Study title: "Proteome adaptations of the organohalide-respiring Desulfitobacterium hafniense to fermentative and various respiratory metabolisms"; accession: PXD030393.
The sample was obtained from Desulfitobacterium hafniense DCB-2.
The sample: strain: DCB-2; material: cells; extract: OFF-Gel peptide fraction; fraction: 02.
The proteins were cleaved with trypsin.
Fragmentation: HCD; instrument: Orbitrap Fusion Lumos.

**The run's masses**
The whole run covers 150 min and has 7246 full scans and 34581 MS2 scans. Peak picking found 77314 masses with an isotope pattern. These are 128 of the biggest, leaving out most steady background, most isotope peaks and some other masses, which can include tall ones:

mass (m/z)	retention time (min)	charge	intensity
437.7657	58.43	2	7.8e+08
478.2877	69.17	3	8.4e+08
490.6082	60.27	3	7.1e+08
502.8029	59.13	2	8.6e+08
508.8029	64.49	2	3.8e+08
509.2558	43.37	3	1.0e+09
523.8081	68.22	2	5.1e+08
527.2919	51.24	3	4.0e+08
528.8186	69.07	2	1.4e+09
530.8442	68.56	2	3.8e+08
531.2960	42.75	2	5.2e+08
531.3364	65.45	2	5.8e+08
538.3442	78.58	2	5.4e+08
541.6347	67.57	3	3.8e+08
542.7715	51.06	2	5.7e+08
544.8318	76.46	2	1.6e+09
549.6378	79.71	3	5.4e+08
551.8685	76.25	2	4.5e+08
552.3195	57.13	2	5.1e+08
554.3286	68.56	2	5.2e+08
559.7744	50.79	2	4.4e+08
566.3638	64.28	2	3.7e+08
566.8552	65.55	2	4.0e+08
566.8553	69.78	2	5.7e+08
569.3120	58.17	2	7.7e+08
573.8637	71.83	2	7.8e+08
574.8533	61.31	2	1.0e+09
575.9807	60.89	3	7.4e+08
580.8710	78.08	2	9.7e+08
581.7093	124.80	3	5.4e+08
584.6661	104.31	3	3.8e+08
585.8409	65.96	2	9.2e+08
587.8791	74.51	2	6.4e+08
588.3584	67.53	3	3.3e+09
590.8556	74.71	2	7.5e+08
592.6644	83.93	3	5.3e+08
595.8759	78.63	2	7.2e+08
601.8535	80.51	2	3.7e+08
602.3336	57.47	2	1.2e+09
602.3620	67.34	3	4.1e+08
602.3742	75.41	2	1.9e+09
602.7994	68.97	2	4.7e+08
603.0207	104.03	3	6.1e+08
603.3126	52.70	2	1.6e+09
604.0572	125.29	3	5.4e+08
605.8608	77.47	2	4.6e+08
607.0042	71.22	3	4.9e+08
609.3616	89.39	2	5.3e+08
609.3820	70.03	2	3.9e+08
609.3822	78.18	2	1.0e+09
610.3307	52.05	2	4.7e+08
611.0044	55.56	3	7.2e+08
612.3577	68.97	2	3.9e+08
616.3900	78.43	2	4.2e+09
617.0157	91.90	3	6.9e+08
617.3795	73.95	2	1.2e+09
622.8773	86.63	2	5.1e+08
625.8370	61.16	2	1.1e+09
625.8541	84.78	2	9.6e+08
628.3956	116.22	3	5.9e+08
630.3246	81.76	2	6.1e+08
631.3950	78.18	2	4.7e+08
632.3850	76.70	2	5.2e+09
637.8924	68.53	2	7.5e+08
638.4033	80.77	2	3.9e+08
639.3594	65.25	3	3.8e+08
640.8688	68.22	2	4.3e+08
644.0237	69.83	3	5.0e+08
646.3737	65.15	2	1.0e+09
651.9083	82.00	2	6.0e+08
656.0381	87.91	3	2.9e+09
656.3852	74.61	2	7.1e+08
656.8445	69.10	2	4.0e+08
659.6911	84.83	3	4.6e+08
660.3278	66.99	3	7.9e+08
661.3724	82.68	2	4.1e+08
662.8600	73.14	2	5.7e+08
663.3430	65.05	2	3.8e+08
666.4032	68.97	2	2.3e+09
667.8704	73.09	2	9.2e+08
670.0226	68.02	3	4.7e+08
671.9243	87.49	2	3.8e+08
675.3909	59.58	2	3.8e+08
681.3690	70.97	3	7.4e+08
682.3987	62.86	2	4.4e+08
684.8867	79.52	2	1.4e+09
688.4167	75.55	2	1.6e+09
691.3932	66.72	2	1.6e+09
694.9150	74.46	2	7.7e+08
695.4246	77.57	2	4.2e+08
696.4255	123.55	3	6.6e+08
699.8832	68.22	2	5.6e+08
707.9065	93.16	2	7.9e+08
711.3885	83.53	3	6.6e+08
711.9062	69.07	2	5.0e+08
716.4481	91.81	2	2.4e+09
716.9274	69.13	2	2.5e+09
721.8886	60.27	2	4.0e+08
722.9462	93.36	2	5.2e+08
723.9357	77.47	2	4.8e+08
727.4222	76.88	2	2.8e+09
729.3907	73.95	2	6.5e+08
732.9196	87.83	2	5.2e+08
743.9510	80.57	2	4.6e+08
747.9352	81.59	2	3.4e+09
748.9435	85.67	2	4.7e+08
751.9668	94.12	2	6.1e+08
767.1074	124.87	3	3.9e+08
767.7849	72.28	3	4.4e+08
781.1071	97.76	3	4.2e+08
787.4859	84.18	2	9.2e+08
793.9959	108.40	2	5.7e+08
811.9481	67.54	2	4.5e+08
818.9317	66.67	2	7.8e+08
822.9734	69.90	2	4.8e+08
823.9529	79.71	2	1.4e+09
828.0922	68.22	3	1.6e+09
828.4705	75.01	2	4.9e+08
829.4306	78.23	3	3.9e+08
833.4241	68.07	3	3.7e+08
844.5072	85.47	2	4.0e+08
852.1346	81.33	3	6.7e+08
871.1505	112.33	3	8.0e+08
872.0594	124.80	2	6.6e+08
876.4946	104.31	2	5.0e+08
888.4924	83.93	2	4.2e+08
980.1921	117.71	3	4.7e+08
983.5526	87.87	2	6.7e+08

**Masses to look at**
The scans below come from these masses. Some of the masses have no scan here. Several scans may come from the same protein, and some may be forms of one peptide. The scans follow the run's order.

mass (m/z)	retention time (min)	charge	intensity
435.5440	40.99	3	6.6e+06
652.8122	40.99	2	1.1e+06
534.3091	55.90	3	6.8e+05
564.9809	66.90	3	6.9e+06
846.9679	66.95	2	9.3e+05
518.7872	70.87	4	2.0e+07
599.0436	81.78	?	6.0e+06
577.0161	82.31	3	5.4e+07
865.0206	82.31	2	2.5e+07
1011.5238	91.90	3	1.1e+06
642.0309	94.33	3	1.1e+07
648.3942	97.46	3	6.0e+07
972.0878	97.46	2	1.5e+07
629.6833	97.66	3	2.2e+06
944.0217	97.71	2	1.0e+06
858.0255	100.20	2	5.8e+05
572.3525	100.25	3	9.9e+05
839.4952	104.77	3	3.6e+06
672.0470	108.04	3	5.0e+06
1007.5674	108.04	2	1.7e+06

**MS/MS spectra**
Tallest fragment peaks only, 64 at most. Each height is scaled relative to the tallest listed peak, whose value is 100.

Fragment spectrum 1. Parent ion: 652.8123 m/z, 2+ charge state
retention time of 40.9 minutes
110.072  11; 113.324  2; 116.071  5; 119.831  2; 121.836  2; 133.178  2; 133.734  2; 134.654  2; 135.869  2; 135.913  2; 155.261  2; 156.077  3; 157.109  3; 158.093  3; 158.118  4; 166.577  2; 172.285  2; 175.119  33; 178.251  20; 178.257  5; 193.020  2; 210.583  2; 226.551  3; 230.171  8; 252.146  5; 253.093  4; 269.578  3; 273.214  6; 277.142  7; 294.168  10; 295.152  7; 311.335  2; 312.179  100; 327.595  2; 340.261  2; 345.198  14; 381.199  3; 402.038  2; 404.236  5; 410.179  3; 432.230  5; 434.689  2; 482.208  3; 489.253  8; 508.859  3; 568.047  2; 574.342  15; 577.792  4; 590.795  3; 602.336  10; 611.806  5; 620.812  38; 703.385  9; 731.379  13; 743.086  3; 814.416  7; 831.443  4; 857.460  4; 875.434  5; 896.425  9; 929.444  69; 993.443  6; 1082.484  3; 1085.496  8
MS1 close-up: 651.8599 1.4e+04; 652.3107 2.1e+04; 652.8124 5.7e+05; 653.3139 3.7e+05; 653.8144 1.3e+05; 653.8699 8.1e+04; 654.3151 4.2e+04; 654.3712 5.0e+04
Fragment ions:
175.119 y1 +R
312.179 y2 +H
345.198 b1 +[TMT6plex]-D
432.230 b2 +S
489.253 b3 +G
602.336 b4 +I
731.379 b5 +E
993.443 b7 +M[Oxidation]D
157.109 y1-H2O
158.093 y1-NH3
294.168 y2-H2O
295.152 y2-NH3
410.179 y3-NH3
896.425 y8-CH4SO
814.416 b6-CH4SO
929.444 b7-CH4SO
404.236 a2
574.342 a4
703.385 a5
620.812 precursor-CH4SO²⁺
253.093 int DH
110.072 Imm-H
230.171 cleaved tag
First choice: [TMT6plex]-DSGIEM[Oxidation]DHR (confidence 99%)
From: FAD-dependent pyridine nucleotide-disulphide oxidoreductase (Dhaf_0860, B8FX37)

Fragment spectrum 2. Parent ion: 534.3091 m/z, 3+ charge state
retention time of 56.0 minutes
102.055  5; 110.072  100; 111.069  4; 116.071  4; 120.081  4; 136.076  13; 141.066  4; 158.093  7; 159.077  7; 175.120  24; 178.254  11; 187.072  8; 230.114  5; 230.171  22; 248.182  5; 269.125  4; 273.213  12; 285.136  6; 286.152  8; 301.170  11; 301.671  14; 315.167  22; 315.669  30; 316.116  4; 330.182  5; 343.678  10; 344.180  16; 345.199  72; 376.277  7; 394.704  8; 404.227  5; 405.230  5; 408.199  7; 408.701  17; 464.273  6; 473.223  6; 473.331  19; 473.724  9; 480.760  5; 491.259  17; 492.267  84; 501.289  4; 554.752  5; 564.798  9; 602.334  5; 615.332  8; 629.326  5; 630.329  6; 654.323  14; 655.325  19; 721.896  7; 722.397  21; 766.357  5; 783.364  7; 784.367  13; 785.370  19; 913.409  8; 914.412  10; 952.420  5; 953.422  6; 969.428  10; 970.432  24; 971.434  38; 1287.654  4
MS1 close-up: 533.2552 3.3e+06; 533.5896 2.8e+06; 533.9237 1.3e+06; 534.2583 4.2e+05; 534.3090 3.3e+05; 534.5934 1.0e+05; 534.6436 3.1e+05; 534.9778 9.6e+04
Fragment ions:
376.277 y1 +K[TMT6plex]
473.331 y2 +P
501.289 b3 +[TMT6plex]-AEA
615.332 b4 +N
564.798 b8²⁺
273.213 a1
102.055 Imm-E
230.171 cleaved tag
First choice: [TMT6plex]-AEANIERDPK[TMT6plex] (confidence 90%)
From: Translation initiation factor IF-3 (infC, B8FZK0)

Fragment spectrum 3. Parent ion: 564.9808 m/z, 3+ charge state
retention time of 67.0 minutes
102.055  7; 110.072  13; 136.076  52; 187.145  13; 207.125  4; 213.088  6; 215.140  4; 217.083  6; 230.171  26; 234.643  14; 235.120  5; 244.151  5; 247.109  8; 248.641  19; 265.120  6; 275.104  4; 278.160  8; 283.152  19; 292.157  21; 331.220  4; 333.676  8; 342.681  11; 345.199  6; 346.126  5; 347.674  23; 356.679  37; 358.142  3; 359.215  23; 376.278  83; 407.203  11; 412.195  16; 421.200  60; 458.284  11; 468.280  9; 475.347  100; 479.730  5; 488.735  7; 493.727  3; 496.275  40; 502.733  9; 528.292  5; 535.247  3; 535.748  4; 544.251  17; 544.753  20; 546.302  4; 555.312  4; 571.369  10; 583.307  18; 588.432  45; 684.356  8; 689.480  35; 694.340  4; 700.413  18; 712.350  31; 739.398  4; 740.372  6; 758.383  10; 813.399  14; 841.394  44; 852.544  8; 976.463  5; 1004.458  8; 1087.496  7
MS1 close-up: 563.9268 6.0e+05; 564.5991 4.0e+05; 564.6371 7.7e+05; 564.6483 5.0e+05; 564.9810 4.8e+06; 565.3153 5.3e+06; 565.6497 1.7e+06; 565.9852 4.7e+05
Fragment ions:
376.278 y1 +K[TMT6plex]
475.347 y2 +V
588.432 y3 +L
689.480 y4 +T
852.544 y5 +Y
359.215 b1 +[TMT6plex]-E
496.275 b2 +H
248.641 b2²⁺
583.307 b3 +S
292.157 b3²⁺
712.350 b4 +E
356.679 b4²⁺
841.394 b5 +E
421.200 b5²⁺
1004.458 b6 +Y
502.733 b6²⁺
283.152 b3-H2O²⁺
694.340 b4-H2O
347.674 b4-H2O²⁺
412.195 b5-H2O²⁺
493.727 b6-H2O²⁺
1087.496 b7-H2O
544.251 b7-H2O²⁺
331.220 a1
468.280 a2
555.312 a3
684.356 a4
813.399 a5
976.463 a6
187.145 int TL-CO
215.140 int TL
217.083 int SE
247.109 int YT-H2O
265.120 int YT
346.126 int SEE
102.055 Imm-E
110.072 Imm-H
136.076 Imm-Y
230.171 cleaved tag
544.753 b7-H2O²⁺ M+1
First choice: [TMT6plex]-EHSEEYTLVK[TMT6plex] (confidence 99%)
From: FAD-dependent pyridine nucleotide-disulphide oxidoreductase (Dhaf_0860, B8FX37)

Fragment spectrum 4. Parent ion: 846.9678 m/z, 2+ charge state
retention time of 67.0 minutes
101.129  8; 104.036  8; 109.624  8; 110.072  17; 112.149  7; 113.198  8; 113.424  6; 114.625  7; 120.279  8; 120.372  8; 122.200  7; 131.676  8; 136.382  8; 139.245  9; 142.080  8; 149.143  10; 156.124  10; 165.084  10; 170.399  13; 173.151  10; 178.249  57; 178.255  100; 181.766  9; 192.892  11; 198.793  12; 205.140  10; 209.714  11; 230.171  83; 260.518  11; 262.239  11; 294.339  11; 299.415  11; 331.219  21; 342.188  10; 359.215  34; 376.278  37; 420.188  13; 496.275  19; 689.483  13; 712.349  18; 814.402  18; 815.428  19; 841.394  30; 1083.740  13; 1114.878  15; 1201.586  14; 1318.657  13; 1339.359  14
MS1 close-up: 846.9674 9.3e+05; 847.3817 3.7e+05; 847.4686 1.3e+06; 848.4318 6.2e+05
Same neutral mass as scan 3, in a different charge state and at about the same time. The peaks in common include scan 3's b1, b2, b4, b5, y1 and y4.
Fragment ions:
376.278 y1 +K[TMT6plex]
689.483 y4 +TLV
359.215 b1 +[TMT6plex]-E
496.275 b2 +H
712.349 b4 +SE
841.394 b5 +E
331.219 a1
110.072 Imm-H
230.171 cleaved tag
First choice: [TMT6plex]-EHSEEYTLVK[TMT6plex] (confidence 99%)
From: FAD-dependent pyridine nucleotide-disulphide oxidoreductase (Dhaf_0860, B8FX37)

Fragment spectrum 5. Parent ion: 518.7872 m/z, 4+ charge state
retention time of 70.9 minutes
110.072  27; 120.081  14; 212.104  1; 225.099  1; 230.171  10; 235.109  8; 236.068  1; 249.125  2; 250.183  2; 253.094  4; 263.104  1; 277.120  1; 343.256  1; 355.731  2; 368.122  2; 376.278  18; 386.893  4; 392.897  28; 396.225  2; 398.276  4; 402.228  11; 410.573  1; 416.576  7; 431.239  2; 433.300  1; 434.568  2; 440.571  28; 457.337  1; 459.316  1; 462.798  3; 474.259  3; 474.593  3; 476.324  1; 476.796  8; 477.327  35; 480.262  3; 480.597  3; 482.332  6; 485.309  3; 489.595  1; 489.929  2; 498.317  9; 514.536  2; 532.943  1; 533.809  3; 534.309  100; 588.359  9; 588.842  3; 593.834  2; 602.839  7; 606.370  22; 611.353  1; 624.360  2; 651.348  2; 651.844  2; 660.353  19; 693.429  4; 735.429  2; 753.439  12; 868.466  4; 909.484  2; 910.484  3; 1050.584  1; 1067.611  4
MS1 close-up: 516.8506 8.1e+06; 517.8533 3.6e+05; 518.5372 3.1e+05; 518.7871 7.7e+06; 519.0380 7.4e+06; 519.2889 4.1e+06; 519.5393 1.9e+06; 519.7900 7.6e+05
Fragment ions:
376.278 y1 +K[TMT6plex]
477.327 y2 +T
606.370 y3 +E
753.439 y4 +F
868.466 y5 +D
343.256 b1 +[TMT6plex]-L
250.183 b2²⁺ +R
355.731 b4²⁺ +PN
476.796 b6²⁺ +IE
1067.611 b7 +D
534.309 b7²⁺
602.839 b8²⁺ +H
402.228 b8³⁺
660.353 b9²⁺ +D
440.571 b9³⁺
489.595 b10³⁺ +F
459.316 y2-H2O
588.359 y3-H2O
735.429 y4-H2O
482.332 b2-NH3
693.429 b4-NH3
1050.584 b7-NH3
593.834 b8-H2O²⁺
651.348 b9-H2O²⁺
651.844 b9-NH3²⁺
514.536 precursor-NH3⁴⁺
212.104 int PN
225.099 int DH-CO
235.109 int DF-CO
249.125 int FE-CO
253.094 int DH
263.104 int DF
277.120 int FE
368.122 int DHD
110.072 Imm-H
120.081 Imm-F
230.171 cleaved tag
489.929 b10³⁺ M+1
First choice: [TMT6plex]-LRPNIEDHDFETK[TMT6plex] (confidence 99%)
From: Translation initiation factor IF-3 (infC, B8FZK0)

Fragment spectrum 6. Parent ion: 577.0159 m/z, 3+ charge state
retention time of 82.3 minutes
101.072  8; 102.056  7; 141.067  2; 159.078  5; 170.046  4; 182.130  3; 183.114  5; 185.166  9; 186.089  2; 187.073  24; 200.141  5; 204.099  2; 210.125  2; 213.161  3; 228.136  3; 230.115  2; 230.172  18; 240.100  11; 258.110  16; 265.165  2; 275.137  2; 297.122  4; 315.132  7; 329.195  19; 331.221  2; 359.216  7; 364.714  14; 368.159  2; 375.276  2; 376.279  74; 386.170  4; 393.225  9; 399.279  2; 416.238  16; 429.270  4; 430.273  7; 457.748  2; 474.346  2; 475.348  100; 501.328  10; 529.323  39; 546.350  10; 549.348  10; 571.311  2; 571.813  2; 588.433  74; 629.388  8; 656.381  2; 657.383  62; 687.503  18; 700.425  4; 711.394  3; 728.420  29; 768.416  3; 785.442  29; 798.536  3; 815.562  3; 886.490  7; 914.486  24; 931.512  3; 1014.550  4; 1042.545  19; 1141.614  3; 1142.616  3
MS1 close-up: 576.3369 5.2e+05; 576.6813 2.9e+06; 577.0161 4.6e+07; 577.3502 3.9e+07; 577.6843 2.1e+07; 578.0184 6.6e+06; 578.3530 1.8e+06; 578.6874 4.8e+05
Fragment ions:
376.279 y1 +K[TMT6plex]
475.348 y2 +V
588.433 y3 +I
687.503 y4 +V
815.562 y5 +Q
359.216 b1 +[TMT6plex]-E
416.238 b2 +G
529.323 b3 +L
657.383 b4 +Q
728.420 b5 +A
785.442 b6 +G
914.486 b7 +E
1042.545 b8 +Q
1141.614 b9 +V
798.536 y5-NH3
711.394 b5-NH3
768.416 b6-NH3
331.221 a1
501.328 a3
629.388 a4
700.425 a5
886.490 a7
1014.550 a8
159.078 int GE-CO
185.166 int VI-CO
187.073 int GE
200.141 int QV-CO
213.161 int VI
228.136 int QV
230.115 int EQ-CO
240.100 int EQ-H2O
258.110 int EQ
297.122 int GEQ-H2O
315.132 int GEQ
386.170 int QAGE
101.072 Imm-Q
102.056 Imm-E
230.172 cleaved tag
1142.616 b9 M+1
First choice: [TMT6plex]-EGLQAGEQVIVK[TMT6plex] (confidence 99%)
From: Efflux transporter, RND family, MFP subunit (Dhaf_4521, B8FWM4)

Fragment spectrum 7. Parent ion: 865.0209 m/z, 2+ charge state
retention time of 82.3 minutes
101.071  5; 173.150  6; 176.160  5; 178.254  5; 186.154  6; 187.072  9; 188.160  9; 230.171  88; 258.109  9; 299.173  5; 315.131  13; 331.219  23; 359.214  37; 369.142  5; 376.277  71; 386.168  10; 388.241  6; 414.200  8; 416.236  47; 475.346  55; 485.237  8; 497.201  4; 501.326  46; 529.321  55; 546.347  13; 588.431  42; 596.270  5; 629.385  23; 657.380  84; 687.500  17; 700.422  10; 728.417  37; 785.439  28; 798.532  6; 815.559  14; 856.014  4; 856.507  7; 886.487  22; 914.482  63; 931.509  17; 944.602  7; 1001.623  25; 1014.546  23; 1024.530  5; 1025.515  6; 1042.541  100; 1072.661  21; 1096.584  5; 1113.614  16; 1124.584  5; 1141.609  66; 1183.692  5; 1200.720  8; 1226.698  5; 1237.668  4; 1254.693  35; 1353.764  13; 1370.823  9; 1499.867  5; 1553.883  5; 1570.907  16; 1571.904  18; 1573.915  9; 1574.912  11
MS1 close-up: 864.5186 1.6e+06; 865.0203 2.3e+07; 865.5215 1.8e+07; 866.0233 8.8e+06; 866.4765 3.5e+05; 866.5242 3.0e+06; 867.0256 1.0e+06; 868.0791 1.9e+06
Same neutral mass as scan 6, at another charge and at about the same time. Shared peaks include that scan's b7, b8, b9, y1, y2, y3, y4 and y5.
Fragment ions:
376.277 y1 +K[TMT6plex]
475.346 y2 +V
588.431 y3 +I
687.500 y4 +V
815.559 y5 +Q
944.602 y6 +E
1001.623 y7 +G
1072.661 y8 +A
1200.720 y9 +Q
1370.823 y11 +GL
359.214 b1 +[TMT6plex]-E
416.236 b2 +G
529.321 b3 +L
657.380 b4 +Q
728.417 b5 +A
785.439 b6 +G
914.482 b7 +E
1042.541 b8 +Q
1141.609 b9 +V
1254.693 b10 +I
1353.764 b11 +V
798.532 y5-NH3
1183.692 y9-NH3
1024.530 b8-H2O
1025.515 b8-NH3
1124.584 b9-NH3
1237.668 b10-NH3
331.219 a1
388.241 a2
501.326 a3
629.385 a4
700.422 a5
886.487 a7
1014.546 a8
1113.614 a9
1226.698 a10
856.014 precursor-H2O²⁺
856.507 precursor-NH3²⁺
187.072 int GE
258.109 int EQ
299.173 int GLQ
315.131 int GEQ
386.168 int QAGE
414.200 int GEQV
101.071 Imm-Q
230.171 cleaved tag
First choice: [TMT6plex]-EGLQAGEQVIVK[TMT6plex] (confidence 99%)
From: Efflux transporter, RND family, MFP subunit (Dhaf_4521, B8FWM4)

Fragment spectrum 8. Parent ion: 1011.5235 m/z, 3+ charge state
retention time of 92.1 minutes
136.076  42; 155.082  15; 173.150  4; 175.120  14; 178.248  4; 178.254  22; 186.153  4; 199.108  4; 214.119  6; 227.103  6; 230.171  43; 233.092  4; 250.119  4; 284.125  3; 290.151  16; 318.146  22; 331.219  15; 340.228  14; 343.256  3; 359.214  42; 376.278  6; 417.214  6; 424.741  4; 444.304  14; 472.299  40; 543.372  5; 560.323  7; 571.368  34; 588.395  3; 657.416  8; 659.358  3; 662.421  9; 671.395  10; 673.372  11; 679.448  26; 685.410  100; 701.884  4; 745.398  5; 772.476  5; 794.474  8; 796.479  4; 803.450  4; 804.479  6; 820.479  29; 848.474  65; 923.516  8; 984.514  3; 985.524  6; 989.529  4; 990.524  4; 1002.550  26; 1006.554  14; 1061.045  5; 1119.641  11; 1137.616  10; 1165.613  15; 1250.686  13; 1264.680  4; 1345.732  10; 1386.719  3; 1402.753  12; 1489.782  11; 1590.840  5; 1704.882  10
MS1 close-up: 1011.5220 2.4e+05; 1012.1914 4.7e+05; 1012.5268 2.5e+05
Fragment ions:
175.120 y1 +R
679.448 y3 +FK[TMT6plex]
340.228 y3²⁺
794.474 y4 +D
923.516 y5 +E
359.214 b1 +[TMT6plex]-E
472.299 b2 +I
571.368 b3 +V
685.410 b4 +N
848.474 b5 +Y
1002.550 b7 +PG
1165.613 b8 +Y
1264.680 b9 +V
662.421 y3-NH3
1006.554 y6-CH4SO
1119.641 y7-CH4SO
1345.732 y9-CH4SO
1402.753 y10-CH4SO
1489.782 y11-CH4SO
1590.840 y12-CH4SO
1704.882 y13-CH4SO
985.524 b7-NH3
331.219 a1
444.304 a2
543.372 a3
657.416 a4
820.479 a5
1137.616 a8
155.082 int PG
199.108 int PE-CO
214.119 int VN
227.103 int PE
284.125 int GPE
318.146 int YPG
417.214 int PGYV
136.076 Imm-Y
230.171 cleaved tag
First choice: [TMT6plex]-EIVNYPGYVNTSGPELM[Oxidation]EDFK[TMT6plex]R (confidence 99%)
From: FAD-dependent pyridine nucleotide-disulphide oxidoreductase (Dhaf_0860, B8FX37)

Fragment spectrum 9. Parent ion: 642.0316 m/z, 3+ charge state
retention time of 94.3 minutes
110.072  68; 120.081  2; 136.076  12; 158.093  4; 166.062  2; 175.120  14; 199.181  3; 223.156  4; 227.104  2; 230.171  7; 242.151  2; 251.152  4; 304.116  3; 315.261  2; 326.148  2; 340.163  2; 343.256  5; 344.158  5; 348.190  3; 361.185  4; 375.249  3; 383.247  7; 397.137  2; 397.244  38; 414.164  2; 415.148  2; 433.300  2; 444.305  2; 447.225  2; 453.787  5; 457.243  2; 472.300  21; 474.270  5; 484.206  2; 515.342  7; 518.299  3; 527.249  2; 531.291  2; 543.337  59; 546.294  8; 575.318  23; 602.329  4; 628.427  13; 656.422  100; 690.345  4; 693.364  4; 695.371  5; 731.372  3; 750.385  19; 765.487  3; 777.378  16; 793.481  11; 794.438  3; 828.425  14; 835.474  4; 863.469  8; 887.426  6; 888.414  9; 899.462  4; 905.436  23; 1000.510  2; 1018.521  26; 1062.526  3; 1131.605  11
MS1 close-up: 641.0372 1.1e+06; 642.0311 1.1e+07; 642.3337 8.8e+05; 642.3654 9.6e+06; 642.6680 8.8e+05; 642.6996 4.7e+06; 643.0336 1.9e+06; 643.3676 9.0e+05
Fragment ions:
175.120 y1 +R
361.185 y3 +GE
474.270 y4 +I
575.318 y5 +T
690.345 y6 +D
777.378 y7 +S
905.436 y8 +Q
1018.521 y9 +I
1131.605 y10 +L
343.256 b1 +[TMT6plex]-L
472.300 b2 +E
543.337 b3 +A
656.422 b4 +I
793.481 b5 +H
397.244 b5²⁺
453.787 b6²⁺ +L
158.093 y1-NH3
344.158 y3-NH3
457.243 y4-NH3
887.426 y8-H2O
888.414 y8-NH3
1000.510 y9-H2O
315.261 a1
444.305 a2
515.342 a3
628.427 a4
765.487 a5
223.156 int IH-CO
242.151 int IQ
251.152 int IH
304.116 int SDT
110.072 Imm-H
230.171 cleaved tag
First choice: [TMT6plex]-LEAIHLIQSDTIGER (confidence 99%)
From: endopeptidase La (Dhaf_4930, B8G0I8)

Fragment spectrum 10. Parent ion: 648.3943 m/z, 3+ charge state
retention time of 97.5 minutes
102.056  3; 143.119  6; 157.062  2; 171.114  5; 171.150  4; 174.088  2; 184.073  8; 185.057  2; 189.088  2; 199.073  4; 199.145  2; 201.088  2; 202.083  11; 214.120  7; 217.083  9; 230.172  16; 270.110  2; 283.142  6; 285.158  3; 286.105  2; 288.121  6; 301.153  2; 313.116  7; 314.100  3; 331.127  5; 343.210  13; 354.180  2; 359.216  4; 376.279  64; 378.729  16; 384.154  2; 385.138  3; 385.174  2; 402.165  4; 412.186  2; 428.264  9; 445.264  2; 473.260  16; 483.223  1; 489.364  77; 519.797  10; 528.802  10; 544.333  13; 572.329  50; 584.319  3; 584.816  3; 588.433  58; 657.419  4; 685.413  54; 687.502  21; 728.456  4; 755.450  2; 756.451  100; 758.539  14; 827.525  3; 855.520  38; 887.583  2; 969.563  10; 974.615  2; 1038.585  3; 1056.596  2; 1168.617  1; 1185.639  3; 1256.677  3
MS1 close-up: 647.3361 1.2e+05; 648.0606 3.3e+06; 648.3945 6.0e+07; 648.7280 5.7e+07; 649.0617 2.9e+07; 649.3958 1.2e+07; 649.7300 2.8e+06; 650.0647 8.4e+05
Fragment ions:
376.279 y1 +K[TMT6plex]
489.364 y2 +L
588.433 y3 +V
687.502 y4 +V
758.539 y5 +A
887.583 y6 +E
974.615 y7 +S
359.216 b1 +[TMT6plex]-E
473.260 b2 +N
572.329 b3 +V
685.413 b4 +L
756.451 b5 +A
855.520 b6 +V
969.563 b7 +N
1056.596 b8 +S
1185.639 b9 +E
1256.677 b10 +A
1038.585 b8-H2O
1168.617 b9-NH3
445.264 a2
544.333 a3
657.419 a4
728.456 a5
827.525 a6
143.119 int AV-CO
171.114 int AV
171.150 int VV-CO
174.088 int NS-CO
184.073 int NS-H2O
189.088 int SE-CO
199.073 int SE-H2O
199.145 int VV
201.088 int EA
202.083 int NS
214.120 int NV
217.083 int SE
270.110 int SEA-H2O
283.142 int VNS-H2O
285.158 int AVN
288.121 int SEA
301.153 int VNS
313.116 int NSE-H2O
331.127 int NSE
402.165 int NSEA
102.056 Imm-E
230.172 cleaved tag
First choice: [TMT6plex]-ENVLAVNSEAVVLK[TMT6plex] (confidence 99%)
From: Efflux transporter, RND family, MFP subunit (Dhaf_4521, B8FWM4)

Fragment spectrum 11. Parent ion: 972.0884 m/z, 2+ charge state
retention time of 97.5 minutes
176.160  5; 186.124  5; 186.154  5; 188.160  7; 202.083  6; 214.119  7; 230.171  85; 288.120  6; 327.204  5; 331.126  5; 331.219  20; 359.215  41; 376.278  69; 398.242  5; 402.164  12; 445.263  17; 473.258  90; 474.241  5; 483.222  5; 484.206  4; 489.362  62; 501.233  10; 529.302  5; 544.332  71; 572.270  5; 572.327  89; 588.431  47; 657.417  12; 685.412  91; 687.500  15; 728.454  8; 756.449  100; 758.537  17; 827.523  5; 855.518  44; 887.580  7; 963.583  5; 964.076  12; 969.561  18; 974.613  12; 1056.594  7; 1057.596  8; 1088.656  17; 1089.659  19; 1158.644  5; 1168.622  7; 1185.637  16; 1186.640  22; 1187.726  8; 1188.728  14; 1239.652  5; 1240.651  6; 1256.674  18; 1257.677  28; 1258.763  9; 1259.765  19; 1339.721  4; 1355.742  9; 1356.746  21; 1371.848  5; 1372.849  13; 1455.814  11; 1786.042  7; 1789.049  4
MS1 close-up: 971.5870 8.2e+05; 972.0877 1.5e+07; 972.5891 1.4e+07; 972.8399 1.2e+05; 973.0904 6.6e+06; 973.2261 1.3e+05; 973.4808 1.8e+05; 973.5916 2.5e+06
The same neutral mass as scan 10, at another charge and at about the same time. Recurring here: scan 10's b10, y1, y2, y3, y4, y5, y6 and y7.
Fragment ions:
376.278 y1 +K[TMT6plex]
489.362 y2 +L
588.431 y3 +V
687.500 y4 +V
758.537 y5 +A
887.580 y6 +E
974.613 y7 +S
1088.656 y8 +N
1187.726 y9 +V
1258.763 y10 +A
1371.848 y11 +L
359.215 b1 +[TMT6plex]-E
473.258 b2 +N
572.327 b3 +V
685.412 b4 +L
756.449 b5 +A
855.518 b6 +V
969.561 b7 +N
1056.594 b8 +S
1185.637 b9 +E
1256.674 b10 +A
1355.742 b11 +V
1239.652 b10-NH3
331.219 a1
445.263 a2
544.332 a3
657.417 a4
728.454 a5
827.523 a6
186.124 int NV-CO
202.083 int NS
214.119 int NV
288.120 int SEA
327.204 int NVL
331.126 int NSE
398.242 int NVLA
402.164 int NSEA
230.171 cleaved tag
1057.596 b8 M+1
1089.659 y8 M+1
1186.640 b9 M+1
1240.651 b10-NH3 M+1
First choice: [TMT6plex]-ENVLAVNSEAVVLK[TMT6plex] (confidence 99%)
From: Efflux transporter, RND family, MFP subunit (Dhaf_4521, B8FWM4)

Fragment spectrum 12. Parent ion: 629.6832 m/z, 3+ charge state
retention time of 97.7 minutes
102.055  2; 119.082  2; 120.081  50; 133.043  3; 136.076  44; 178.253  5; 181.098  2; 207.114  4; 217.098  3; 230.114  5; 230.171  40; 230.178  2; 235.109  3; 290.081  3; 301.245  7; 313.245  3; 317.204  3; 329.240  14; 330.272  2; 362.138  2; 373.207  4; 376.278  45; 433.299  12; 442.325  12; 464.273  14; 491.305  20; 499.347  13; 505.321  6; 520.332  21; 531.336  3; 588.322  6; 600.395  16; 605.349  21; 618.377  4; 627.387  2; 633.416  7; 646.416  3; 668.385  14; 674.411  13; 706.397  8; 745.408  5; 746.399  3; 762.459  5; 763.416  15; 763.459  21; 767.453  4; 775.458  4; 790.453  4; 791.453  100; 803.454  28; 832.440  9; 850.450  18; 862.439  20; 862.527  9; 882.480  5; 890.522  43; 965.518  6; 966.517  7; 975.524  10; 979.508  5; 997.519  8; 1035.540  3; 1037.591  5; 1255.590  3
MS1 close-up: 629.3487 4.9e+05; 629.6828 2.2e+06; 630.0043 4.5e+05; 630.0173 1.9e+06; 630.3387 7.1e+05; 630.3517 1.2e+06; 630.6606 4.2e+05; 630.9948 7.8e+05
Fragment ions:
376.278 y1 +K[TMT6plex]
491.305 y2 +D
605.349 y3 +N
706.397 y4 +T
763.416 y5 +G
850.450 y6 +S
997.519 y7 +F
329.240 b1 +[TMT6plex]-V
442.325 b2 +L
499.347 b3 +G
791.453 b5 +EY
890.522 b6 +V
1037.591 b7 +F
588.322 y3-NH3
745.408 y5-H2O
373.207 y5-H2O²⁺
832.440 y6-H2O
979.508 y7-H2O
301.245 a1
763.459 a5
862.527 a6
207.114 int FS-CO
217.098 int FS-H2O
235.109 int FS
102.055 Imm-E
120.081 Imm-F
136.076 Imm-Y
230.171 cleaved tag
First choice: [TMT6plex]-VLGEYVFSGTNDK[TMT6plex] (confidence 99%)
From: GmrSD restriction endonucleases N-terminal domain-containing protein (Dhaf_0643, B8FVS2)

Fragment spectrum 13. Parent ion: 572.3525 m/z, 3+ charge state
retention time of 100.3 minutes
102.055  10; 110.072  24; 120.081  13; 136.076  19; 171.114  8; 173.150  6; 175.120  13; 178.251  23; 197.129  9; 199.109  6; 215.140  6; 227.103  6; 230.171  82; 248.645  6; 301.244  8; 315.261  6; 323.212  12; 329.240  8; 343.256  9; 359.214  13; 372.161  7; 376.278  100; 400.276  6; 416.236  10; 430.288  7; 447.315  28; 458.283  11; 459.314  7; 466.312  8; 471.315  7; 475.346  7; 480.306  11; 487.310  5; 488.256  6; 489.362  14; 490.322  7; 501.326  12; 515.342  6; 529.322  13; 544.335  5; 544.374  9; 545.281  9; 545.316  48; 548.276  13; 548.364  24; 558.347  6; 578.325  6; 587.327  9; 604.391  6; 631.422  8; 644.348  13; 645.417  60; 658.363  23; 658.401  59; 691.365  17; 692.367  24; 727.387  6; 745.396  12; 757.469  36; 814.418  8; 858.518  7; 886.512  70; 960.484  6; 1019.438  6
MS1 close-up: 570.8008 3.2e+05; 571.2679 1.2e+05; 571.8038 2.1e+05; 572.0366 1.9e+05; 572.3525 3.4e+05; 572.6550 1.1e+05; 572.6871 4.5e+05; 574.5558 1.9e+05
Fragment ions:
376.278 y1 +K[TMT6plex]
447.315 y2 +A
548.364 y3 +T
645.417 y4 +P
323.212 y4²⁺
430.288 b2 +[TMT6plex]-SL
545.316 b3 +D
658.401 b4 +L
757.469 b5 +V
886.512 b6 +E
858.518 a6
171.114 int PT-CO
199.109 int PT
102.055 Imm-E
230.171 cleaved tag
First choice: [TMT6plex]-SLDLVEIAPTAK[TMT6plex] (confidence 99%)
From: Translation initiation factor IF-3 (infC, B8FZK0)

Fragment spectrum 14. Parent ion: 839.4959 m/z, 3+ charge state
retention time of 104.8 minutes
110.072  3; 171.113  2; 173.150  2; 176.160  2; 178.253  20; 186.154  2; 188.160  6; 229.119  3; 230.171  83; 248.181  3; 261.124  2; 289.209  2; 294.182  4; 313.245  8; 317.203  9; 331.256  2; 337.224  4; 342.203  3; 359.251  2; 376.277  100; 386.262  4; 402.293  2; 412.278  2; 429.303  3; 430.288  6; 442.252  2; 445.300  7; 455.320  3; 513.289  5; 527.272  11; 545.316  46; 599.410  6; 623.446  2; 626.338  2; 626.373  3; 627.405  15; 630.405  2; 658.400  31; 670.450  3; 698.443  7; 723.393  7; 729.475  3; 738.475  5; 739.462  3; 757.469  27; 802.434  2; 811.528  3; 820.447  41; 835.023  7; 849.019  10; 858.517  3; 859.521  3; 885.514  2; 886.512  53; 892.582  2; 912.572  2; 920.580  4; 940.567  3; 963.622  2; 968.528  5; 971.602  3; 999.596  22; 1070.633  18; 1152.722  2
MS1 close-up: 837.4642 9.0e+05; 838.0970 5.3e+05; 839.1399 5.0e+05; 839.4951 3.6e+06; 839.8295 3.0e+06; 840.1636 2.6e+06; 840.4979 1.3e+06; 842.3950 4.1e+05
Against scan 13, this peptide measures about 801.43 Da heavier. Recurring here: that scan's b2, b3, b4, b5, b6 and y1.
Fragment ions:
376.277 y1 +K[TMT6plex]
527.272 y2 +C[Trioxidation]
626.338 y3 +V
723.393 y4 +P
820.447 y5 +P
317.203 b1 +[TMT6plex]-S
430.288 b2 +L
545.316 b3 +D
658.400 b4 +L
757.469 b5 +V
886.512 b6 +E
999.596 b7 +I
1070.633 b8 +A
849.019 b12²⁺
359.251 y1-NH3
412.278 b2-H2O
739.462 b5-H2O
289.209 a1
402.293 a2
630.405 a4
729.475 a5
858.517 a6
971.602 a7
229.119 int LD
294.182 int PPV
342.203 int LDL
429.303 int AK[TMT6plex]
455.320 int K[TMT6plex]P
627.405 int PTAK[TMT6plex]
230.171 cleaved tag
859.521 a6 M+1
First choice: [TMT6plex]-SLDLVEIAPTAK[TMT6plex]PPVC[Trioxidation]K[TMT6plex] (confidence 90%)
From: Translation initiation factor IF-3 (infC, B8FZK0)

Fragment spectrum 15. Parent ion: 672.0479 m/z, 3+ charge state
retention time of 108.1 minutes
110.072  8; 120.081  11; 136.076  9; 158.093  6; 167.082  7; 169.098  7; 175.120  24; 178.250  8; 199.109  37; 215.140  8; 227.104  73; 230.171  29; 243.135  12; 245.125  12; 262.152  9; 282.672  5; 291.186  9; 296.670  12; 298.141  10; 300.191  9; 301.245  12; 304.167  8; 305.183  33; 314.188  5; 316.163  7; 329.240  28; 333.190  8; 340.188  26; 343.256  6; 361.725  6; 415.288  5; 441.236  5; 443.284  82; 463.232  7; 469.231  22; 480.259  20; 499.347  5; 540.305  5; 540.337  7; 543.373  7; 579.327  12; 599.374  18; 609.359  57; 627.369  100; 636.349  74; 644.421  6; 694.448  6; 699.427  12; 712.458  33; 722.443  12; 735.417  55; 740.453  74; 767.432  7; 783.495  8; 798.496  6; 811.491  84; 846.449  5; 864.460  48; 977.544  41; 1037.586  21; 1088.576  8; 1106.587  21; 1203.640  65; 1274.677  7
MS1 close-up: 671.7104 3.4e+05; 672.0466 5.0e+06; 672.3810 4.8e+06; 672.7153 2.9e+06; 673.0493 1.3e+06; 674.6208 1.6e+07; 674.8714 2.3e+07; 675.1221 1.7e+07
Fragment ions:
175.120 y1 +R
262.152 y2 +S
333.190 y3 +A
480.259 y4 +F
579.327 y5 +V
636.349 y6 +G
735.417 y7 +V
864.460 y8 +E
977.544 y9 +L
1106.587 y10 +E
1203.640 y11 +P
1274.677 y12 +A
329.240 b1 +[TMT6plex]-V
443.284 b2 +N
540.337 b3 +P
627.369 b4 +S
740.453 b5 +I
811.491 b6 +A
1037.586 b8 +PE
158.093 y1-NH3
245.125 y2-NH3
316.163 y3-NH3
463.232 y4-NH3
846.449 y8-H2O
1088.576 y10-H2O
609.359 b4-H2O
722.443 b5-H2O
301.245 a1
415.288 a2
599.374 a4
712.458 a5
783.495 a6
169.098 int AP
199.109 int PE-CO
215.140 int EL-CO
227.104 int PE
243.135 int EL
298.141 int APE
304.167 int GVF
340.188 int PEL
469.231 int PELE
120.081 Imm-F
230.171 cleaved tag
First choice: [TMT6plex]-VNPSIAPELEVGVFASR (confidence 99%)
From: TsaA-like domain-containing protein (Dhaf_1330, B8G268)

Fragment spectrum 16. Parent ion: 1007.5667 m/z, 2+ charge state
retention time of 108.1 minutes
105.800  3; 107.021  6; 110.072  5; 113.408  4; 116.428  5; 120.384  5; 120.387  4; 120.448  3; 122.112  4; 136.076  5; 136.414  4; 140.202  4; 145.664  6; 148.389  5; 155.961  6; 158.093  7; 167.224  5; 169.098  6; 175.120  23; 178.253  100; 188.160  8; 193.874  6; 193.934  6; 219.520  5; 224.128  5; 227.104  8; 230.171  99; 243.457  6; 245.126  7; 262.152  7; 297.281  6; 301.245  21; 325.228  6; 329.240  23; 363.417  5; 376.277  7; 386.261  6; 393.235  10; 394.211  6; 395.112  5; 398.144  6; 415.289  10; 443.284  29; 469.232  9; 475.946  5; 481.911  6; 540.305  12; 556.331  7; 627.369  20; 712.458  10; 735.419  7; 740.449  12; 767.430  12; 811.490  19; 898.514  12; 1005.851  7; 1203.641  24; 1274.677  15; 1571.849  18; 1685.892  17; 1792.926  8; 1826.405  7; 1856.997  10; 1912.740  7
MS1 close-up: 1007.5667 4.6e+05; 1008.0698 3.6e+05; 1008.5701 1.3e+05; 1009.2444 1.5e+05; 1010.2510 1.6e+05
The same neutral mass as scan 15, at another charge and at about the same time. The peaks in common include that scan's b4, b5, b6, y1, y2, y7, y11 and y12.
Fragment ions:
175.120 y1 +R
262.152 y2 +S
735.419 y7
1203.641 y11
1274.677 y12 +A
1571.849 y15 +PSI
1685.892 y16 +N
329.240 b1 +[TMT6plex]-V
443.284 b2 +N
627.369 b4 +PS
740.449 b5 +I
811.490 b6 +A
158.093 y1-NH3
245.126 y2-NH3
301.245 a1
415.289 a2
712.458 a5
469.232 int PELE
230.171 cleaved tag
First choice: [TMT6plex]-VNPSIAPELEVGVFASR (confidence 99%)
From: TsaA-like domain-containing protein (Dhaf_1330, B8G268)

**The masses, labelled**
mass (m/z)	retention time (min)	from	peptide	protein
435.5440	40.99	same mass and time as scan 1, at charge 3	[TMT6plex]-DSGIEM[Oxidation]DHR	FAD-dependent pyridine nucleotide-disulphide oxidoreductase (B8FX37)
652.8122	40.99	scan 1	[TMT6plex]-DSGIEM[Oxidation]DHR	FAD-dependent pyridine nucleotide-disulphide oxidoreductase (B8FX37)
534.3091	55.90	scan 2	[TMT6plex]-AEANIERDPK[TMT6plex]	infC
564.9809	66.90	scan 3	[TMT6plex]-EHSEEYTLVK[TMT6plex]	FAD-dependent pyridine nucleotide-disulphide oxidoreductase (B8FX37)
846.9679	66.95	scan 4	[TMT6plex]-EHSEEYTLVK[TMT6plex]	FAD-dependent pyridine nucleotide-disulphide oxidoreductase (B8FX37)
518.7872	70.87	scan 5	[TMT6plex]-LRPNIEDHDFETK[TMT6plex]	infC
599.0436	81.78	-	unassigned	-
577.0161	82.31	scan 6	[TMT6plex]-EGLQAGEQVIVK[TMT6plex]	Efflux transporter, RND family, MFP subunit (B8FWM4)
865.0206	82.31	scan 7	[TMT6plex]-EGLQAGEQVIVK[TMT6plex]	Efflux transporter, RND family, MFP subunit (B8FWM4)
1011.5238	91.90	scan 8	[TMT6plex]-EIVNYPGYVNTSGPELM[Oxidation]EDFK[TMT6plex]R	FAD-dependent pyridine nucleotide-disulphide oxidoreductase (B8FX37)
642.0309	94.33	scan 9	[TMT6plex]-LEAIHLIQSDTIGER	endopeptidase La (B8G0I8)
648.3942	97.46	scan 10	[TMT6plex]-ENVLAVNSEAVVLK[TMT6plex]	Efflux transporter, RND family, MFP subunit (B8FWM4)
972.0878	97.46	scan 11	[TMT6plex]-ENVLAVNSEAVVLK[TMT6plex]	Efflux transporter, RND family, MFP subunit (B8FWM4)
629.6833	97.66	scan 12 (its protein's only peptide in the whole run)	[TMT6plex]-VLGEYVFSGTNDK[TMT6plex]	GmrSD restriction endonucleases N-terminal domain-containing protein (B8FVS2) (rests on one peptide)
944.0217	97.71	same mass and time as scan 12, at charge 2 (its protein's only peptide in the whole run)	[TMT6plex]-VLGEYVFSGTNDK[TMT6plex]	GmrSD restriction endonucleases N-terminal domain-containing protein (B8FVS2) (rests on one peptide)
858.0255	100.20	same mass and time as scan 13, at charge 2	[TMT6plex]-SLDLVEIAPTAK[TMT6plex]	infC
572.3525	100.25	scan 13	[TMT6plex]-SLDLVEIAPTAK[TMT6plex]	infC
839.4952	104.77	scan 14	[TMT6plex]-SLDLVEIAPTAK[TMT6plex]PPVC[Trioxidation]K[TMT6plex]	infC
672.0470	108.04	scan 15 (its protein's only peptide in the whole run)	[TMT6plex]-VNPSIAPELEVGVFASR	TsaA-like domain-containing protein (B8G268) (rests on one peptide)
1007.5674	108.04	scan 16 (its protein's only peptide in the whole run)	[TMT6plex]-VNPSIAPELEVGVFASR	TsaA-like domain-containing protein (B8G268) (rests on one peptide)

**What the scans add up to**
- Scans 1, 3, 4 and 8: 3 peptides of FAD-dependent pyridine nucleotide-disulphide oxidoreductase (Dhaf_0860, B8FX37). These scans cover residues 47-68, 250-258 and 348-357 of its 403 residues.
- Scans 2, 5, 13 and 14: 4 peptides of Translation initiation factor IF-3 (infC, B8FZK0). These scans cover residues 69-85, 117-129 and 173-182 of its 198 residues.
- Scans 6, 7, 10 and 11: 2 peptides of Efflux transporter, RND family, MFP subunit (Dhaf_4521, B8FWM4). These scans cover residues 303-316 and 349-360 of its 379 residues.